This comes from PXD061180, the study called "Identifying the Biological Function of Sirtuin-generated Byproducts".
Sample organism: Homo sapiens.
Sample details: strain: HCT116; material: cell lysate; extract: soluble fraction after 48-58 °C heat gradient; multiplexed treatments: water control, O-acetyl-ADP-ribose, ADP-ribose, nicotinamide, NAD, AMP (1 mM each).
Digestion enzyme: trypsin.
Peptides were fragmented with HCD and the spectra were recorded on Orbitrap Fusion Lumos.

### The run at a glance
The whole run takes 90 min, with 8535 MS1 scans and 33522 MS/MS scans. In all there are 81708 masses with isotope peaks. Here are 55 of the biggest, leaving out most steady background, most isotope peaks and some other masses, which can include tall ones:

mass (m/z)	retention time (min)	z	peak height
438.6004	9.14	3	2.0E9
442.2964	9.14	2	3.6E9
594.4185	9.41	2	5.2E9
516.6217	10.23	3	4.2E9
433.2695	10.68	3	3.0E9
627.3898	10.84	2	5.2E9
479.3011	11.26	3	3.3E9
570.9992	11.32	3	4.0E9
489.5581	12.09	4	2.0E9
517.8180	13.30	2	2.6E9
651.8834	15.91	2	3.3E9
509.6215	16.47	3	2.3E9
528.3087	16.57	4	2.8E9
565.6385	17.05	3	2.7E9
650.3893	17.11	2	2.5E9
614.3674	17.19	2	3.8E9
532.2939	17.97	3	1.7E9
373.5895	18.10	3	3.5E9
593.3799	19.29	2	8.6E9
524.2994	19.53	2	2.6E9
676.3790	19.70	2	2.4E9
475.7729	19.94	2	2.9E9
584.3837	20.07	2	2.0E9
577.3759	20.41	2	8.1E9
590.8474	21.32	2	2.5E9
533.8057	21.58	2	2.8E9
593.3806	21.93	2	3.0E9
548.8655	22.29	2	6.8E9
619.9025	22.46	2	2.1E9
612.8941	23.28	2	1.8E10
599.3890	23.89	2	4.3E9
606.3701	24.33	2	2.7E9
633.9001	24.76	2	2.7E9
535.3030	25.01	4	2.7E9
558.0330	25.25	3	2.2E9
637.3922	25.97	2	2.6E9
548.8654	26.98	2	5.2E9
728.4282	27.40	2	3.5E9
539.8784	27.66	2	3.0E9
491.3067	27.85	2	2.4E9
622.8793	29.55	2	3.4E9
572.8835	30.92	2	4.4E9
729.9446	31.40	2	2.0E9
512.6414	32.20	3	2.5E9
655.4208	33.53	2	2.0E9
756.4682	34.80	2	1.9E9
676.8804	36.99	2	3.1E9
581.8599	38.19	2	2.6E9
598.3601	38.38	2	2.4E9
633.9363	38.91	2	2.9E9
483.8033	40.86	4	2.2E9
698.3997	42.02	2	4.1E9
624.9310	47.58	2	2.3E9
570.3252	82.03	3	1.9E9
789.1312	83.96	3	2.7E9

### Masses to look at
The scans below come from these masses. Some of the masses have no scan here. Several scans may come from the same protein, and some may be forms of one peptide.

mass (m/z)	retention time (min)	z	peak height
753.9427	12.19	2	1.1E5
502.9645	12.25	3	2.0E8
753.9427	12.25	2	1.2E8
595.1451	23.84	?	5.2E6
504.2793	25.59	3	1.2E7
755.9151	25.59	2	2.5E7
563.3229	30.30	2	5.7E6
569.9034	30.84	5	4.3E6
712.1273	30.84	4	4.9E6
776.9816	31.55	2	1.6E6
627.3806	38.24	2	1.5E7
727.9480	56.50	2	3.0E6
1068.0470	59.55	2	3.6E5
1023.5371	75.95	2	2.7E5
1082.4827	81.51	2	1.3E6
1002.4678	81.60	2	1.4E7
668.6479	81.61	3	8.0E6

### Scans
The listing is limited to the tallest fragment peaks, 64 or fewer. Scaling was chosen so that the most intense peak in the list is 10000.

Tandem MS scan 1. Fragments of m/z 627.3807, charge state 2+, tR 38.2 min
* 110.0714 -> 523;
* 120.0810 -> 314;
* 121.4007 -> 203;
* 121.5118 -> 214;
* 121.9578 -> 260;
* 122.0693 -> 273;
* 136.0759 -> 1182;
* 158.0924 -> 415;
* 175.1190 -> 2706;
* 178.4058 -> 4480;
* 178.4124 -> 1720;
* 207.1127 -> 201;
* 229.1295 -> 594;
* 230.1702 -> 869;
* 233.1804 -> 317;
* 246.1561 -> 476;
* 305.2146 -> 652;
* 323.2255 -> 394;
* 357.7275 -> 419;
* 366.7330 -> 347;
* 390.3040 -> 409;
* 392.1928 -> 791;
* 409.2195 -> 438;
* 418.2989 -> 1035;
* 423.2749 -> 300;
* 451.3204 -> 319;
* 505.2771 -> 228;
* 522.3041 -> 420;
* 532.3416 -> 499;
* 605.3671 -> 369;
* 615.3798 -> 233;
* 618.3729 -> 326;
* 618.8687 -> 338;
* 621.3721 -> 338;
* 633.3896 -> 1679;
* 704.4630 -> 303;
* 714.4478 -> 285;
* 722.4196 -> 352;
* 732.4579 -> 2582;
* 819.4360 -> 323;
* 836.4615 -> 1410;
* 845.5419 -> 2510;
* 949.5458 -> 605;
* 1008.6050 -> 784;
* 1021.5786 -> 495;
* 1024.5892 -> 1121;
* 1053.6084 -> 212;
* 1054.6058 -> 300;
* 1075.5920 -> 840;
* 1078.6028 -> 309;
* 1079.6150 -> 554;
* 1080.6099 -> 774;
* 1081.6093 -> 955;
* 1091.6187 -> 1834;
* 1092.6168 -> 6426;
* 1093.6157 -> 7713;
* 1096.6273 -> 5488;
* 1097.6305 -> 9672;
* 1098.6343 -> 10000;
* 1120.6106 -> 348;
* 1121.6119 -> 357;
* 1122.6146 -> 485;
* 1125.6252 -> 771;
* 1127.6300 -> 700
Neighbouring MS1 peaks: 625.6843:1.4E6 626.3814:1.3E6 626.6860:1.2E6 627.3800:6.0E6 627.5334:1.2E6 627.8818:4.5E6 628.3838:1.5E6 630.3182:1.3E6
Peptide matches: {"(tmtpro)-LNTVLYAR": "99%"}
Protein: Protein arginine N-methyltransferase 1 (PRMT1, Q99873)
Marked peaks:
  136.08 imm. Y
  158.09 y1-NH3
  175.12 y1
  229.13 y2-NH3
  246.16 y2
  305.21 tag ion
  390.30 a1
  392.19 y3-NH3
  409.22 y3
  418.30 b1
  505.28 y4-NH3
  522.30 y4
  532.34 b2
  615.38 b3-H2O
  618.37 precursor-H2O^2
  618.87 precursor-NH3^2
  621.37 y5
  633.39 b3
  704.46 a4
  714.45 b4-H2O
  722.42 y6
  732.46 b4
  819.44 y7-NH3
  836.46 y7
  845.54 b5
  1008.61 b6

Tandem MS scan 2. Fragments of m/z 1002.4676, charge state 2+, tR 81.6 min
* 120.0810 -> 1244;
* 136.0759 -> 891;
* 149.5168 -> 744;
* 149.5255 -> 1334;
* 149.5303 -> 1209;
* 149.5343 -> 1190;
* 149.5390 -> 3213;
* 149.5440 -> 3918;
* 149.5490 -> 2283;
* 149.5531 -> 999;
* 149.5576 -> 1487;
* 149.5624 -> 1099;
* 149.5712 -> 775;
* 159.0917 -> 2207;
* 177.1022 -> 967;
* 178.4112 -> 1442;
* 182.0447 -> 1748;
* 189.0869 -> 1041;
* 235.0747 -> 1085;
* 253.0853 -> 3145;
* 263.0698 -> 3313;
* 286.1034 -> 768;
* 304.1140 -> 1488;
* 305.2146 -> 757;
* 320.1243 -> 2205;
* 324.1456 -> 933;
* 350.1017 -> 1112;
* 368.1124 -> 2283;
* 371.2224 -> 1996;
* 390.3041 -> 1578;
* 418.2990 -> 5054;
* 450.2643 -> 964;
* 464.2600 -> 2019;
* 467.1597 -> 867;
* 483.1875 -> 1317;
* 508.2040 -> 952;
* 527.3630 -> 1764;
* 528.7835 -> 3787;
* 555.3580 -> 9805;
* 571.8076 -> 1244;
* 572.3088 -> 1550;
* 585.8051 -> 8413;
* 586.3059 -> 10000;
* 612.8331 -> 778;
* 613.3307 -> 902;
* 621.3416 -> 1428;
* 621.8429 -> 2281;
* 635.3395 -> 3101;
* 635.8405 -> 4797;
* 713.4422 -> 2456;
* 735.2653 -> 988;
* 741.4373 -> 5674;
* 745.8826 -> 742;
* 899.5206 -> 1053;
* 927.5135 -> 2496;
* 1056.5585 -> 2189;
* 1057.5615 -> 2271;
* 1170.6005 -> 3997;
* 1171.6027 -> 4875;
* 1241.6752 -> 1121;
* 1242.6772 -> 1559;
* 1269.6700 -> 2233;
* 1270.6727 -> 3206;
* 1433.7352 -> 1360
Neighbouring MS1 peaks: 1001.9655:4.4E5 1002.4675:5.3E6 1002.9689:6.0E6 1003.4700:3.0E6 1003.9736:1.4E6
Peptide matches: {"(tmtpro)-IHWWENVYGFDM(ox)S": "99%"}
Protein: Protein arginine N-methyltransferase 1 (PRMT1, Q99873)
Marked peaks:
  120.08 imm. F
  136.08 imm. Y
  159.09 imm. W
  189.09 y2-CH4SO
  235.07 y2-H2O
  253.09 y2
  263.07 internal DM(ox)
  304.11 y3-CH4SO
  305.21 tag ion
  320.12 internal GFD
  324.15 internal HW
  350.10 y3-H2O
  368.11 y3
  390.30 a1
  418.30 b1
  467.16 internal GFDM(ox)
  483.19 internal YGFD
  508.20 y5-CH4SO
  527.36 a2
  555.36 b2
  585.81 b6^2
  586.31 b6^2 M+1
  635.34 b7^2
  635.84 b7^2 M+1
  713.44 a3
  735.27 y6
  741.44 b3
  899.52 a4
  927.51 b4
  1056.56 b5
  1057.56 b5 M+1
  1170.60 b6
  1171.60 b6 M+1
  1241.68 a7
  1242.68 a7 M+1
  1269.67 b7
  1270.67 b7 M+1

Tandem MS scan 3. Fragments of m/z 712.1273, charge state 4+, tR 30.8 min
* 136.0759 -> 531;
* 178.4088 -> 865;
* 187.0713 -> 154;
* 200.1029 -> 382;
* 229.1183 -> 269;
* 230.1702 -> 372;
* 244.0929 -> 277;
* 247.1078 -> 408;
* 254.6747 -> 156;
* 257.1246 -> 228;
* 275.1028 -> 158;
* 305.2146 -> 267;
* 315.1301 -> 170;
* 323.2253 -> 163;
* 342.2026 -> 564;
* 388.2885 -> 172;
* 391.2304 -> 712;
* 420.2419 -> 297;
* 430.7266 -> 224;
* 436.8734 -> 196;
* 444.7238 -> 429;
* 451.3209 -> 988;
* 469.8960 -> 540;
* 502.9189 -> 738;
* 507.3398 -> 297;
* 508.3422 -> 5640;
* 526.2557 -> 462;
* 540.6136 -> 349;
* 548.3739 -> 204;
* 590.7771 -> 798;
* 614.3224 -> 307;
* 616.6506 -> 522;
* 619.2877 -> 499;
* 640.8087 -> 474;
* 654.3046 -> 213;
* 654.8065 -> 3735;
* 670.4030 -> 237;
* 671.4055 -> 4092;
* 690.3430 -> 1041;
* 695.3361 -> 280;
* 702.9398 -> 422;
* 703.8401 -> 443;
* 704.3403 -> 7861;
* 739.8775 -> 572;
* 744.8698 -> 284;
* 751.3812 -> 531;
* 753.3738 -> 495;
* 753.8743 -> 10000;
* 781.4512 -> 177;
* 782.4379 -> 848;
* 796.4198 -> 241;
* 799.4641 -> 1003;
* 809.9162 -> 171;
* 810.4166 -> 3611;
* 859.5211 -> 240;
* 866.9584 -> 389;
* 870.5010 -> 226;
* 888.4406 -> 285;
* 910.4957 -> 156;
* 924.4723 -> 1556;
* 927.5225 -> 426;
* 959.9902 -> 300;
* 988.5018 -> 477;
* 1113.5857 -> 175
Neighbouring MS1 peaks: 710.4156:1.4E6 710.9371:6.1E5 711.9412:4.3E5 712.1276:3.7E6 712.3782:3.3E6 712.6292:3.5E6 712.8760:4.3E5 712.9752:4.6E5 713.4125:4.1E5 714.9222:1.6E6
Peptide matches: {"(tmtpro)-DGHHHYEGAVVILDAGAQYGK(tmtpro)": "99%"}
Protein: GMP synthase [glutamine-hydrolyzing] (GMPS, P49915)
Marked peaks:
  136.08 imm. Y
  187.07 internal EG
  200.10 internal AQ
  229.12 internal LD
  244.09 internal DAG
  254.67 y2^2
  257.12 internal GAQ
  305.21 tag ion
  315.13 internal DAGA
  342.20 internal ILD
  420.24 b1
  436.87 b9^3
  444.72 b5^2
  451.32 y1
  469.90 b10^3
  502.92 b11^3
  508.34 y2
  526.26 b6^2
  540.61 b12^3
  590.78 b7^2
  614.32 b3
  616.65 b14^3
  619.29 b8^2
  654.81 b9^2
  671.41 y3
  695.34 b10-H2O^2
  704.34 b10^2
  744.87 b11-H2O^2
  751.38 b4
  753.87 b11^2
  781.45 y4-H2O
  782.44 y4-NH3
  799.46 y4
  810.42 b12^2
  866.96 b13^2
  870.50 y5
  888.44 b5
  910.50 y6-NH3
  924.47 b14^2
  927.52 y6
  959.99 b15^2
  988.50 b16^2
  1113.59 y8

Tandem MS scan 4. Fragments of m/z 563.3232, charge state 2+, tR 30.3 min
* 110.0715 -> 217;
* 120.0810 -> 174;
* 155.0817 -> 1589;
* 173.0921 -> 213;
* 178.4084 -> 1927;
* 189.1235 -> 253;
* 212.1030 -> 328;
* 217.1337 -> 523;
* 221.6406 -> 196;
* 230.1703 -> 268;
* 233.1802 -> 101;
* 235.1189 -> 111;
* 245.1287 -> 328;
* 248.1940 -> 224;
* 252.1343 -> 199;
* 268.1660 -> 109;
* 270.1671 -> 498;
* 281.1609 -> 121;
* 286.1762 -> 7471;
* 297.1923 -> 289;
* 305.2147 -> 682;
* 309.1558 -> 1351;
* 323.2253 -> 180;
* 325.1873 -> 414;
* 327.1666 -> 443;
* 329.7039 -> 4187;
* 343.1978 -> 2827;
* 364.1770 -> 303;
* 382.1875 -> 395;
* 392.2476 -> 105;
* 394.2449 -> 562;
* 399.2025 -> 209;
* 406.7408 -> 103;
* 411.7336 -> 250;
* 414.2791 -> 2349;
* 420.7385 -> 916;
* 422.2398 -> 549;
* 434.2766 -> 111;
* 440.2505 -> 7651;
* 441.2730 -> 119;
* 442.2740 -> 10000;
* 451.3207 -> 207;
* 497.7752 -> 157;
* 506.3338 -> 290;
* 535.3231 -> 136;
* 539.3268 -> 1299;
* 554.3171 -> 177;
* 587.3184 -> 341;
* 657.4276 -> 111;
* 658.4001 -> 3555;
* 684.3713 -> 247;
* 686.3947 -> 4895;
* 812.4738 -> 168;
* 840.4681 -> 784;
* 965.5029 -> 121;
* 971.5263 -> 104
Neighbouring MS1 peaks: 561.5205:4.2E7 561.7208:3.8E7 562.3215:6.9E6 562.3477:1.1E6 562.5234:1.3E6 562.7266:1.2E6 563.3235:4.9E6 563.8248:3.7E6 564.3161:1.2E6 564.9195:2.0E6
Peptide matches: {"(tmtpro)-HPFPGPGL": "99%"}
Protein: GMP synthase [glutamine-hydrolyzing] (GMPS, P49915)
Marked peaks:
  110.07 imm. H
  120.08 imm. F
  155.08 internal PG
  189.12 y2
  212.10 internal GPG
  217.13 internal PF-CO
  245.13 internal PF
  252.13 internal PGP
  268.17 y3-H2O
  286.18 y3
  305.21 tag ion
  309.16 internal PGPG
  325.19 y4-H2O
  343.20 y4
  399.20 internal PFPG
  411.73 b5-H2O^2
  414.28 a1
  420.74 b5^2
  440.25 y5
  442.27 b1
  497.78 b7^2
  539.33 b2
  554.32 precursor-H2O^2
  587.32 y6
  658.40 a3
  684.37 y7
  686.39 b3
  812.47 a5
  840.47 b5

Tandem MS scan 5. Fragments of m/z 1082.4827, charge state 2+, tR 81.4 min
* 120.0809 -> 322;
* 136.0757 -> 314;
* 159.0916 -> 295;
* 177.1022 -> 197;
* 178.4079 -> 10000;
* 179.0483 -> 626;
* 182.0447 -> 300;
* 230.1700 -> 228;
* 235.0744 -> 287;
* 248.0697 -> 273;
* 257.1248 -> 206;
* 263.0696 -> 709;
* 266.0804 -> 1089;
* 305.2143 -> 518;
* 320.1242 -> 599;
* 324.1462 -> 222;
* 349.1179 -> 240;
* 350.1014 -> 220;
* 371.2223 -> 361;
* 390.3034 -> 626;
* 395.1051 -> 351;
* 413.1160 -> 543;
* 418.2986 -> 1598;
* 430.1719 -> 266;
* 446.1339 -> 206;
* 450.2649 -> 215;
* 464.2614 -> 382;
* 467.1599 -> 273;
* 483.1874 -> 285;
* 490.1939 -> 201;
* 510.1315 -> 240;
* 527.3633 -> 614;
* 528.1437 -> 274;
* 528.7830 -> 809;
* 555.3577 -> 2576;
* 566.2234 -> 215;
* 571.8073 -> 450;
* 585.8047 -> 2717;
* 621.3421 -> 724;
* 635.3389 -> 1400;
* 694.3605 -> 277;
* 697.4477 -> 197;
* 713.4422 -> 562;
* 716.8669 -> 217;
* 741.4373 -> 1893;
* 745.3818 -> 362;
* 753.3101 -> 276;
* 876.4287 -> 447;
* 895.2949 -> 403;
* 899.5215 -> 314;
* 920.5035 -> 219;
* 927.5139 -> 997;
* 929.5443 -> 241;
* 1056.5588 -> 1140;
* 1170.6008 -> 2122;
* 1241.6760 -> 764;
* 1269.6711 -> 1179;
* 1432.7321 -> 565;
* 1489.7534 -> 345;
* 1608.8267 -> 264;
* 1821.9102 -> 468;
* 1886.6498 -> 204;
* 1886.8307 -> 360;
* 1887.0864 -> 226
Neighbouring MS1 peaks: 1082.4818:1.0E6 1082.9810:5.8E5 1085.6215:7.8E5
Relative to scan 2, the neutral mass is about 160.03 Da heavier. The peaks in common include that scan's b1, b2, b3, b4, b5, b6, b7 and b7^2. Moved by the same mass: scan 2's y2 to 413.12 (y3 here), y3 to 528.14 (y4 here), y6 to 895.29 (y7 here).
Peptide matches: {"(tmtpro)-IHWWENVYGFDM(ox)SC(cam)": "99%"}
Protein: Protein arginine N-methyltransferase 1 (PRMT1, Q99873)
Marked peaks:
  120.08 imm. F
  136.08 imm. Y
  159.09 imm. W
  179.05 y1
  235.07 internal M(ox)S
  248.07 y2-H2O
  263.07 internal DM(ox)
  266.08 y2
  305.21 tag ion
  320.12 internal GFD
  324.15 internal HW
  349.12 y3-CH4SO
  350.10 internal DM(ox)S
  390.30 a1
  395.11 y3-H2O
  413.12 y3
  418.30 b1
  430.17 internal WEN
  467.16 internal GFDM(ox)
  483.19 internal YGFD
  510.13 y4-H2O
  527.36 a2
  528.14 y4
  555.36 b2
  635.34 b7^2
  713.44 a3
  716.87 b8^2
  741.44 b3
  745.38 b9^2
  876.43 b11^2
  895.29 y7
  899.52 a4
  927.51 b4
  1056.56 b5
  1170.60 b6
  1241.68 a7
  1269.67 b7
  1432.73 b8
  1489.75 b9

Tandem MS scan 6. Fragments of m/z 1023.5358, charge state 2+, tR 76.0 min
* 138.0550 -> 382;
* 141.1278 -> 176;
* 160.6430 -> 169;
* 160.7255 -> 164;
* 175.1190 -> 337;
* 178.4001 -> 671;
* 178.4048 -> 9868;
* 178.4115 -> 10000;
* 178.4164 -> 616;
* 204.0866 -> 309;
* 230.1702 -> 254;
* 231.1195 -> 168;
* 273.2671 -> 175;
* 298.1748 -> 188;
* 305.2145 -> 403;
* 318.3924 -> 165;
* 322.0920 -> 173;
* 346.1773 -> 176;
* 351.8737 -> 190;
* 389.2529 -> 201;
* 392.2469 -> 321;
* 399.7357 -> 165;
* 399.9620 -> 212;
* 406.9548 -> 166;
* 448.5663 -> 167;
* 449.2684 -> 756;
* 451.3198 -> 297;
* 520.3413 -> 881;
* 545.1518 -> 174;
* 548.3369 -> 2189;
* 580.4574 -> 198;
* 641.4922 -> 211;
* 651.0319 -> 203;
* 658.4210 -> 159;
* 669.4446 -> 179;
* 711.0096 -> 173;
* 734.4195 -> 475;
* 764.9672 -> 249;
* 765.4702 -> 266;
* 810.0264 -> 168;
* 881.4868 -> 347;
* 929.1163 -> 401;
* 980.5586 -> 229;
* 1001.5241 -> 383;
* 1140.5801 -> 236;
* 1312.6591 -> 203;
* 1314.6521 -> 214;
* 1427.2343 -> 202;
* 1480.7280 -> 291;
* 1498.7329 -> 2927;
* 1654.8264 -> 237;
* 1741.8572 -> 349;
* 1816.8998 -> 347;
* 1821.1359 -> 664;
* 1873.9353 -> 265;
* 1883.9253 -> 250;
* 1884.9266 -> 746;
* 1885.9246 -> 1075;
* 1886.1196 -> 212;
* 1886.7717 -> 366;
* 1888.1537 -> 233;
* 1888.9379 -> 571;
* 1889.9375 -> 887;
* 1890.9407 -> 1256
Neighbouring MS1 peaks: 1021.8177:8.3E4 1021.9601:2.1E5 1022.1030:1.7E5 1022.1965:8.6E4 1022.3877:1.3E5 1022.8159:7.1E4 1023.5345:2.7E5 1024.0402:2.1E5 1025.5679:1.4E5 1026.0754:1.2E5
Peptide matches: {"(tmtpro)-SGVPSSSC(cam)VFPTFTLR": "99%"}
Protein: Rho GTPase-activating protein 39 (ARHGAP39, Q9C0H5)
Marked peaks:
  175.12 y1
  305.21 tag ion
  346.18 internal FPT
  389.25 y3
  392.25 b1
  449.27 b2
  520.34 a3
  548.34 b3
  734.42 y6
  881.49 y7
  980.56 y8
  1140.58 y9
  1312.66 b10
  1314.65 y11
  1480.73 y13-H2O
  1498.73 y13
  1654.83 y15

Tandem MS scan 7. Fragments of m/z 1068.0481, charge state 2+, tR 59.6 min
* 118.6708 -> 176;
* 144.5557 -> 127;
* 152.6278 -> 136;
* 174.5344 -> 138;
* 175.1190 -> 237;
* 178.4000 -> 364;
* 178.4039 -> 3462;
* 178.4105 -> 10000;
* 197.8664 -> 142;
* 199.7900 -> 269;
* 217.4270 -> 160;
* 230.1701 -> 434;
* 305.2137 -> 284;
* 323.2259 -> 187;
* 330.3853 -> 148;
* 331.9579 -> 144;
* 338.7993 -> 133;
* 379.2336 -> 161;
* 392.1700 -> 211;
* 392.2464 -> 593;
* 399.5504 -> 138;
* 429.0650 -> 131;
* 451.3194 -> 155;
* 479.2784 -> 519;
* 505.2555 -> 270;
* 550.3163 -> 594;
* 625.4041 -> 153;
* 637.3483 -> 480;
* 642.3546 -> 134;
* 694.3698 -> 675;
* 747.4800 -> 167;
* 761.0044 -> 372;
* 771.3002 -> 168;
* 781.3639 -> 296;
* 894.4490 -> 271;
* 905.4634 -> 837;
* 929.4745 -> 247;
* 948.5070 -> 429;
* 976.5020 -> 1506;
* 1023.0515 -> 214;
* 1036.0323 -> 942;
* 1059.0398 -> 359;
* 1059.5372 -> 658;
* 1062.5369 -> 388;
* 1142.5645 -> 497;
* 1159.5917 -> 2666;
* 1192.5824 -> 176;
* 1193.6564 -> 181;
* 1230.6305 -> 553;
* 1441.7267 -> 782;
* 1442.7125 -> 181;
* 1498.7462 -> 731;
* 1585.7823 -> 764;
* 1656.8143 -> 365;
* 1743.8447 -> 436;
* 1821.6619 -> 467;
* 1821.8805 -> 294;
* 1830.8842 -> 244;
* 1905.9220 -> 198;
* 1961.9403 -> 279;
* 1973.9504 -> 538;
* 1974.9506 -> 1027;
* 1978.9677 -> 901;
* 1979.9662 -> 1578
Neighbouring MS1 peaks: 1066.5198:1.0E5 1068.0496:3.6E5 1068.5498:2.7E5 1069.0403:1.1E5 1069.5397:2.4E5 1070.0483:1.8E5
Peptide matches: {"(tmtpro)-SSASGPNAPPALFELC(cam)GR": "99%"}
Protein: Leucine-rich repeat-containing protein 41 (LRRC41, Q15345)
Marked peaks:
  175.12 y1
  305.21 tag ion
  379.23 internal PPAL
  392.17 y3
  392.25 b1
  479.28 b2
  505.26 y4
  550.32 b3
  637.35 b4
  694.37 b5
  781.36 y6
  894.45 y7
  905.46 b7
  948.51 a8
  976.50 b8
  1059.04 precursor-H2O^2
  1059.54 precursor-NH3^2
  1062.54 y9
  1142.56 y10-NH3
  1159.59 y10
  1230.63 y11
  1441.73 y13
  1498.75 y14
  1585.78 y15
  1656.81 y16
  1743.84 y17

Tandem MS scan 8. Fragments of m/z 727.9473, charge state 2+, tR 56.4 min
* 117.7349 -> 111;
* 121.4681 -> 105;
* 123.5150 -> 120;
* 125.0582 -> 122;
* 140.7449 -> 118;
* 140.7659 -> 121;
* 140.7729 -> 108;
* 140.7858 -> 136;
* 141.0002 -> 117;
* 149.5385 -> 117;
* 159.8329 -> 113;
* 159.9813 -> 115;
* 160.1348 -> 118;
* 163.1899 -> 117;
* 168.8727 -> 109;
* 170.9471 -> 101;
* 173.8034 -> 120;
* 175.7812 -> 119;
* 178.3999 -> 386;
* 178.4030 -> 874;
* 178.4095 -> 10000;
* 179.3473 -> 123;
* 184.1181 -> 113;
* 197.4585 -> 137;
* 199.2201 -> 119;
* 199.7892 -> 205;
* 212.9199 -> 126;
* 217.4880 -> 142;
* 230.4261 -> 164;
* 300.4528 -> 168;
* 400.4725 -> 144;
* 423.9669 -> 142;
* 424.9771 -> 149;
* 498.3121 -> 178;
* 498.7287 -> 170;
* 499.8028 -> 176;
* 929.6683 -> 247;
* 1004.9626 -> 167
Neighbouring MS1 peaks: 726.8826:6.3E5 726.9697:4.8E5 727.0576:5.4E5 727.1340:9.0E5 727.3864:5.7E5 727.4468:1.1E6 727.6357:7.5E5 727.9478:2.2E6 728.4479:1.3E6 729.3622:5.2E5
Peptide matches: no reliable match

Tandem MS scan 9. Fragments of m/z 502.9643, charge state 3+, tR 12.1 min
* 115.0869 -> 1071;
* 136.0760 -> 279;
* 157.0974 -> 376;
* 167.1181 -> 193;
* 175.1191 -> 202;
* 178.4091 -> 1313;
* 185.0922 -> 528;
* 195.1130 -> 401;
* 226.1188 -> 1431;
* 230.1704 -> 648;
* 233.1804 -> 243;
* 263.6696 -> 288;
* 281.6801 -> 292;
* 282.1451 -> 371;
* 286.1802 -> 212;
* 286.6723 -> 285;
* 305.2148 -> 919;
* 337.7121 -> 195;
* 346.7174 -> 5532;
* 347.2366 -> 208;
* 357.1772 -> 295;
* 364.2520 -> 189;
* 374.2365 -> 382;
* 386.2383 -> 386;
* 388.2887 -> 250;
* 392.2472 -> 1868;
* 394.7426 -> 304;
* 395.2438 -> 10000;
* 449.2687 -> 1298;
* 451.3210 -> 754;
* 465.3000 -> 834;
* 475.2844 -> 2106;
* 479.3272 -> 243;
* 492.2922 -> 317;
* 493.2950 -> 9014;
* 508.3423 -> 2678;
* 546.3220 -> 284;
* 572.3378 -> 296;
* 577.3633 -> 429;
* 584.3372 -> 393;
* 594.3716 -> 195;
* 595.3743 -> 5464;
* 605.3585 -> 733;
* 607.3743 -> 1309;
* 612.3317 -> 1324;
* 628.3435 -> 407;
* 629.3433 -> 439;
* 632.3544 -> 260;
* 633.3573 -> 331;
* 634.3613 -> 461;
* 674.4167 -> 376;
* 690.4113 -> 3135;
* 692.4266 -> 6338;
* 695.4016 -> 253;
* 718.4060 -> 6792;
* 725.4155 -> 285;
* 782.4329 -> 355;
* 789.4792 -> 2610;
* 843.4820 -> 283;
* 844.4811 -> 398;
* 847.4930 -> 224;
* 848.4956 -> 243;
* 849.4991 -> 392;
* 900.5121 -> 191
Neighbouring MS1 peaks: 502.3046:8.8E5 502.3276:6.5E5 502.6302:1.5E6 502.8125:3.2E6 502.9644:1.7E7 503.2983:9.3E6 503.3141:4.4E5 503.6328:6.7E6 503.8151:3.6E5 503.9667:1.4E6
Peptide matches: {"(tmtpro)-STPQPPSGK(tmtpro)": "99%"}
Protein: General transcription factor IIF subunit 1 (GTF2F1, P35269)
Marked peaks:
  157.10 internal PS-CO
  167.12 internal PP-CO
  185.09 internal PS
  195.11 internal PP
  226.12 internal PQ
  282.15 internal PPS
  305.21 tag ion
  337.71 y4-H2O^2
  346.72 y4^2
  364.25 a1
  386.24 y5-H2O^2
  392.25 b1
  395.24 y5^2
  451.32 y1
  465.30 a2
  475.28 b2-H2O
  493.30 b2
  508.34 y2
  572.34 b3-H2O
  577.36 y3-H2O
  595.37 y3
  674.42 y4-H2O
  690.41 a4
  692.43 y4
  718.41 b4
  789.48 y5
  900.51 y6-NH3

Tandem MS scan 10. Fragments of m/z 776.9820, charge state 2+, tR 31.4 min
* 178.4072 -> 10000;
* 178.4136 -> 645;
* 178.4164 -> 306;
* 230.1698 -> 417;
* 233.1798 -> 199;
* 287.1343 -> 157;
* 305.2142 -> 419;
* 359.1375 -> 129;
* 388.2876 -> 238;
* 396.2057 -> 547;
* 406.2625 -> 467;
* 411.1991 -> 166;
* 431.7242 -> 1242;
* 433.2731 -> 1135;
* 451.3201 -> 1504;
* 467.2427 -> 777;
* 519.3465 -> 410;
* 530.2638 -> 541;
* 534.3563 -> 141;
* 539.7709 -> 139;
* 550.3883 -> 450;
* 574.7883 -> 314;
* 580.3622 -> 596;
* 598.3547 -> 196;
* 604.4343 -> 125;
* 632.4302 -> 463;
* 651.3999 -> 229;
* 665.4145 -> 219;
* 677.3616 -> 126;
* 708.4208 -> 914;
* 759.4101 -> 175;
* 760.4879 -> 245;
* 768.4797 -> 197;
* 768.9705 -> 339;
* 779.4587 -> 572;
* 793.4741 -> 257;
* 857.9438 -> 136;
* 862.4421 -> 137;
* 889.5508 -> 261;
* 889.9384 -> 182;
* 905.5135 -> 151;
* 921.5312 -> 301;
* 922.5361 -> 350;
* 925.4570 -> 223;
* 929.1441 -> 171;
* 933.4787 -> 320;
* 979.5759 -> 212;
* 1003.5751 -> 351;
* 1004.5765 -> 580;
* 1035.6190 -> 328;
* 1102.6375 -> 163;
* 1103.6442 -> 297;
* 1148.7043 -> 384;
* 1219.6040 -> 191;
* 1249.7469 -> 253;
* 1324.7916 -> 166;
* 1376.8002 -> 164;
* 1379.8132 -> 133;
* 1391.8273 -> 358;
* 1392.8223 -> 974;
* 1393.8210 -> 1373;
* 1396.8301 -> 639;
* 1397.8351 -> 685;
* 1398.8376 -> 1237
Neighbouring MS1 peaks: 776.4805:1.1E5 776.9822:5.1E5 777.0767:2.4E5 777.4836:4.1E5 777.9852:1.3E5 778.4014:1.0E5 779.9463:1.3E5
Peptide matches: {"(tmtpro)-TLLQQDVK(tmtpro)": "90%"}
Protein: Selenoprotein K (SELENOK, Q9Y6D0)
Marked peaks:
  305.21 tag ion
  406.26 b1
  451.32 y1
  519.35 b2
  550.39 y2
  604.43 a3
  632.43 b3
  665.41 y3
  760.49 b4
  793.47 y4
  921.53 y5
  922.54 y5 M+1
  1003.58 b6
  1102.64 b7

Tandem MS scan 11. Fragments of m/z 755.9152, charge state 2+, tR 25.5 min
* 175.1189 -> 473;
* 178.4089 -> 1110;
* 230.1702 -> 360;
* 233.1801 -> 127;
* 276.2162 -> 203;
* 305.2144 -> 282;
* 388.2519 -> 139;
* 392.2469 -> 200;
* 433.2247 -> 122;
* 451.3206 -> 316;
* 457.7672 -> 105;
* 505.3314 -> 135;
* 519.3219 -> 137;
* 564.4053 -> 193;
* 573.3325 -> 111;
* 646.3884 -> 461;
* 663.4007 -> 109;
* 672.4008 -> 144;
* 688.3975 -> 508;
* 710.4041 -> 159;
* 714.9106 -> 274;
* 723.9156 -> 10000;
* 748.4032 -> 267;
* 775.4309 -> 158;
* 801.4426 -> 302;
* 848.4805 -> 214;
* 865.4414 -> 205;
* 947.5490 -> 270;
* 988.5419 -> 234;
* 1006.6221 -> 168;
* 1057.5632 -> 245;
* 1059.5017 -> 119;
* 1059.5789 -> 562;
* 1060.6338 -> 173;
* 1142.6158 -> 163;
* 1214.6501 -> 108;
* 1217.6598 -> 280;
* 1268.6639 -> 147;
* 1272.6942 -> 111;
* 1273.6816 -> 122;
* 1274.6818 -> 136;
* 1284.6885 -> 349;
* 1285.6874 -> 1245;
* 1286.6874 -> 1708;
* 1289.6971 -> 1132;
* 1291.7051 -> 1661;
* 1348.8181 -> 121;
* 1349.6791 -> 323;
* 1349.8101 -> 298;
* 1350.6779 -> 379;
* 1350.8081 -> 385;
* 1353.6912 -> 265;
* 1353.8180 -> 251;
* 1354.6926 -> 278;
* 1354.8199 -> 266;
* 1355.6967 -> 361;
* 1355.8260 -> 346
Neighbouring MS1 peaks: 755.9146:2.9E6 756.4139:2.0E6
Peptide matches: {"(tmtpro)-M(ox)ANVELSSLAR": "90%"}
Protein: Acidic leucine-rich nuclear phosphoprotein 32 family member E (ANP32E, Q9BTT0)
Marked peaks:
  175.12 y1
  305.21 tag ion
  573.33 b3-CH4SO
  646.39 y6
  672.40 b4-CH4SO
  723.92 precursor-CH4SO^2
  775.43 y7
  801.44 b5-CH4SO
  865.44 b5
  988.54 y9
  1059.58 y10

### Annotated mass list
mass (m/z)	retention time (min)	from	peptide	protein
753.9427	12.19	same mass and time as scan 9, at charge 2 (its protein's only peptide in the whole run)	(tmtpro)-STPQPPSGK(tmtpro)	GTF2F1 (rests on one peptide)
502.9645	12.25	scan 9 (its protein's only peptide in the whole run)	(tmtpro)-STPQPPSGK(tmtpro)	GTF2F1 (rests on one peptide)
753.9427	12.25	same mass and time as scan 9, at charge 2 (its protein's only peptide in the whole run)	(tmtpro)-STPQPPSGK(tmtpro)	GTF2F1 (rests on one peptide)
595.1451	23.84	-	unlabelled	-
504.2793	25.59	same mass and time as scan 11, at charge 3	(tmtpro)-M(ox)ANVELSSLAR	ANP32E
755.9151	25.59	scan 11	(tmtpro)-M(ox)ANVELSSLAR	ANP32E
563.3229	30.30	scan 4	(tmtpro)-HPFPGPGL	GMPS
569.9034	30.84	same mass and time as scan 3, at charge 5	(tmtpro)-DGHHHYEGAVVILDAGAQYGK(tmtpro)	GMPS
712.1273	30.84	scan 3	(tmtpro)-DGHHHYEGAVVILDAGAQYGK(tmtpro)	GMPS
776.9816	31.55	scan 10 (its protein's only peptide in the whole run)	(tmtpro)-TLLQQDVK(tmtpro)	SELENOK (rests on one peptide)
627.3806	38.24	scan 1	(tmtpro)-LNTVLYAR	PRMT1
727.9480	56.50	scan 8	unlabelled	-
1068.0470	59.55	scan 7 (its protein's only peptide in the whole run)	(tmtpro)-SSASGPNAPPALFELC(cam)GR	LRRC41 (rests on one peptide)
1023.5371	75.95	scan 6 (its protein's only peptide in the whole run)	(tmtpro)-SGVPSSSC(cam)VFPTFTLR	ARHGAP39 (rests on one peptide)
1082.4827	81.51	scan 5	(tmtpro)-IHWWENVYGFDM(ox)SC(cam)	PRMT1
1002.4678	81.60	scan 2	(tmtpro)-IHWWENVYGFDM(ox)S	PRMT1
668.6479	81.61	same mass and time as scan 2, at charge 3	(tmtpro)-IHWWENVYGFDM(ox)S	PRMT1

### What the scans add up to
- Scans 1, 2 and 5: 3 peptides of Protein arginine N-methyltransferase 1 (PRMT1, Q99873). These scans cover residues 174-181 and 213-226 of its 371 residues.
- Scans 3 and 4: 2 peptides of GMP synthase [glutamine-hydrolyzing] (GMPS, P49915). These scans cover residues 19-39 and 436-443 of its 693 residues.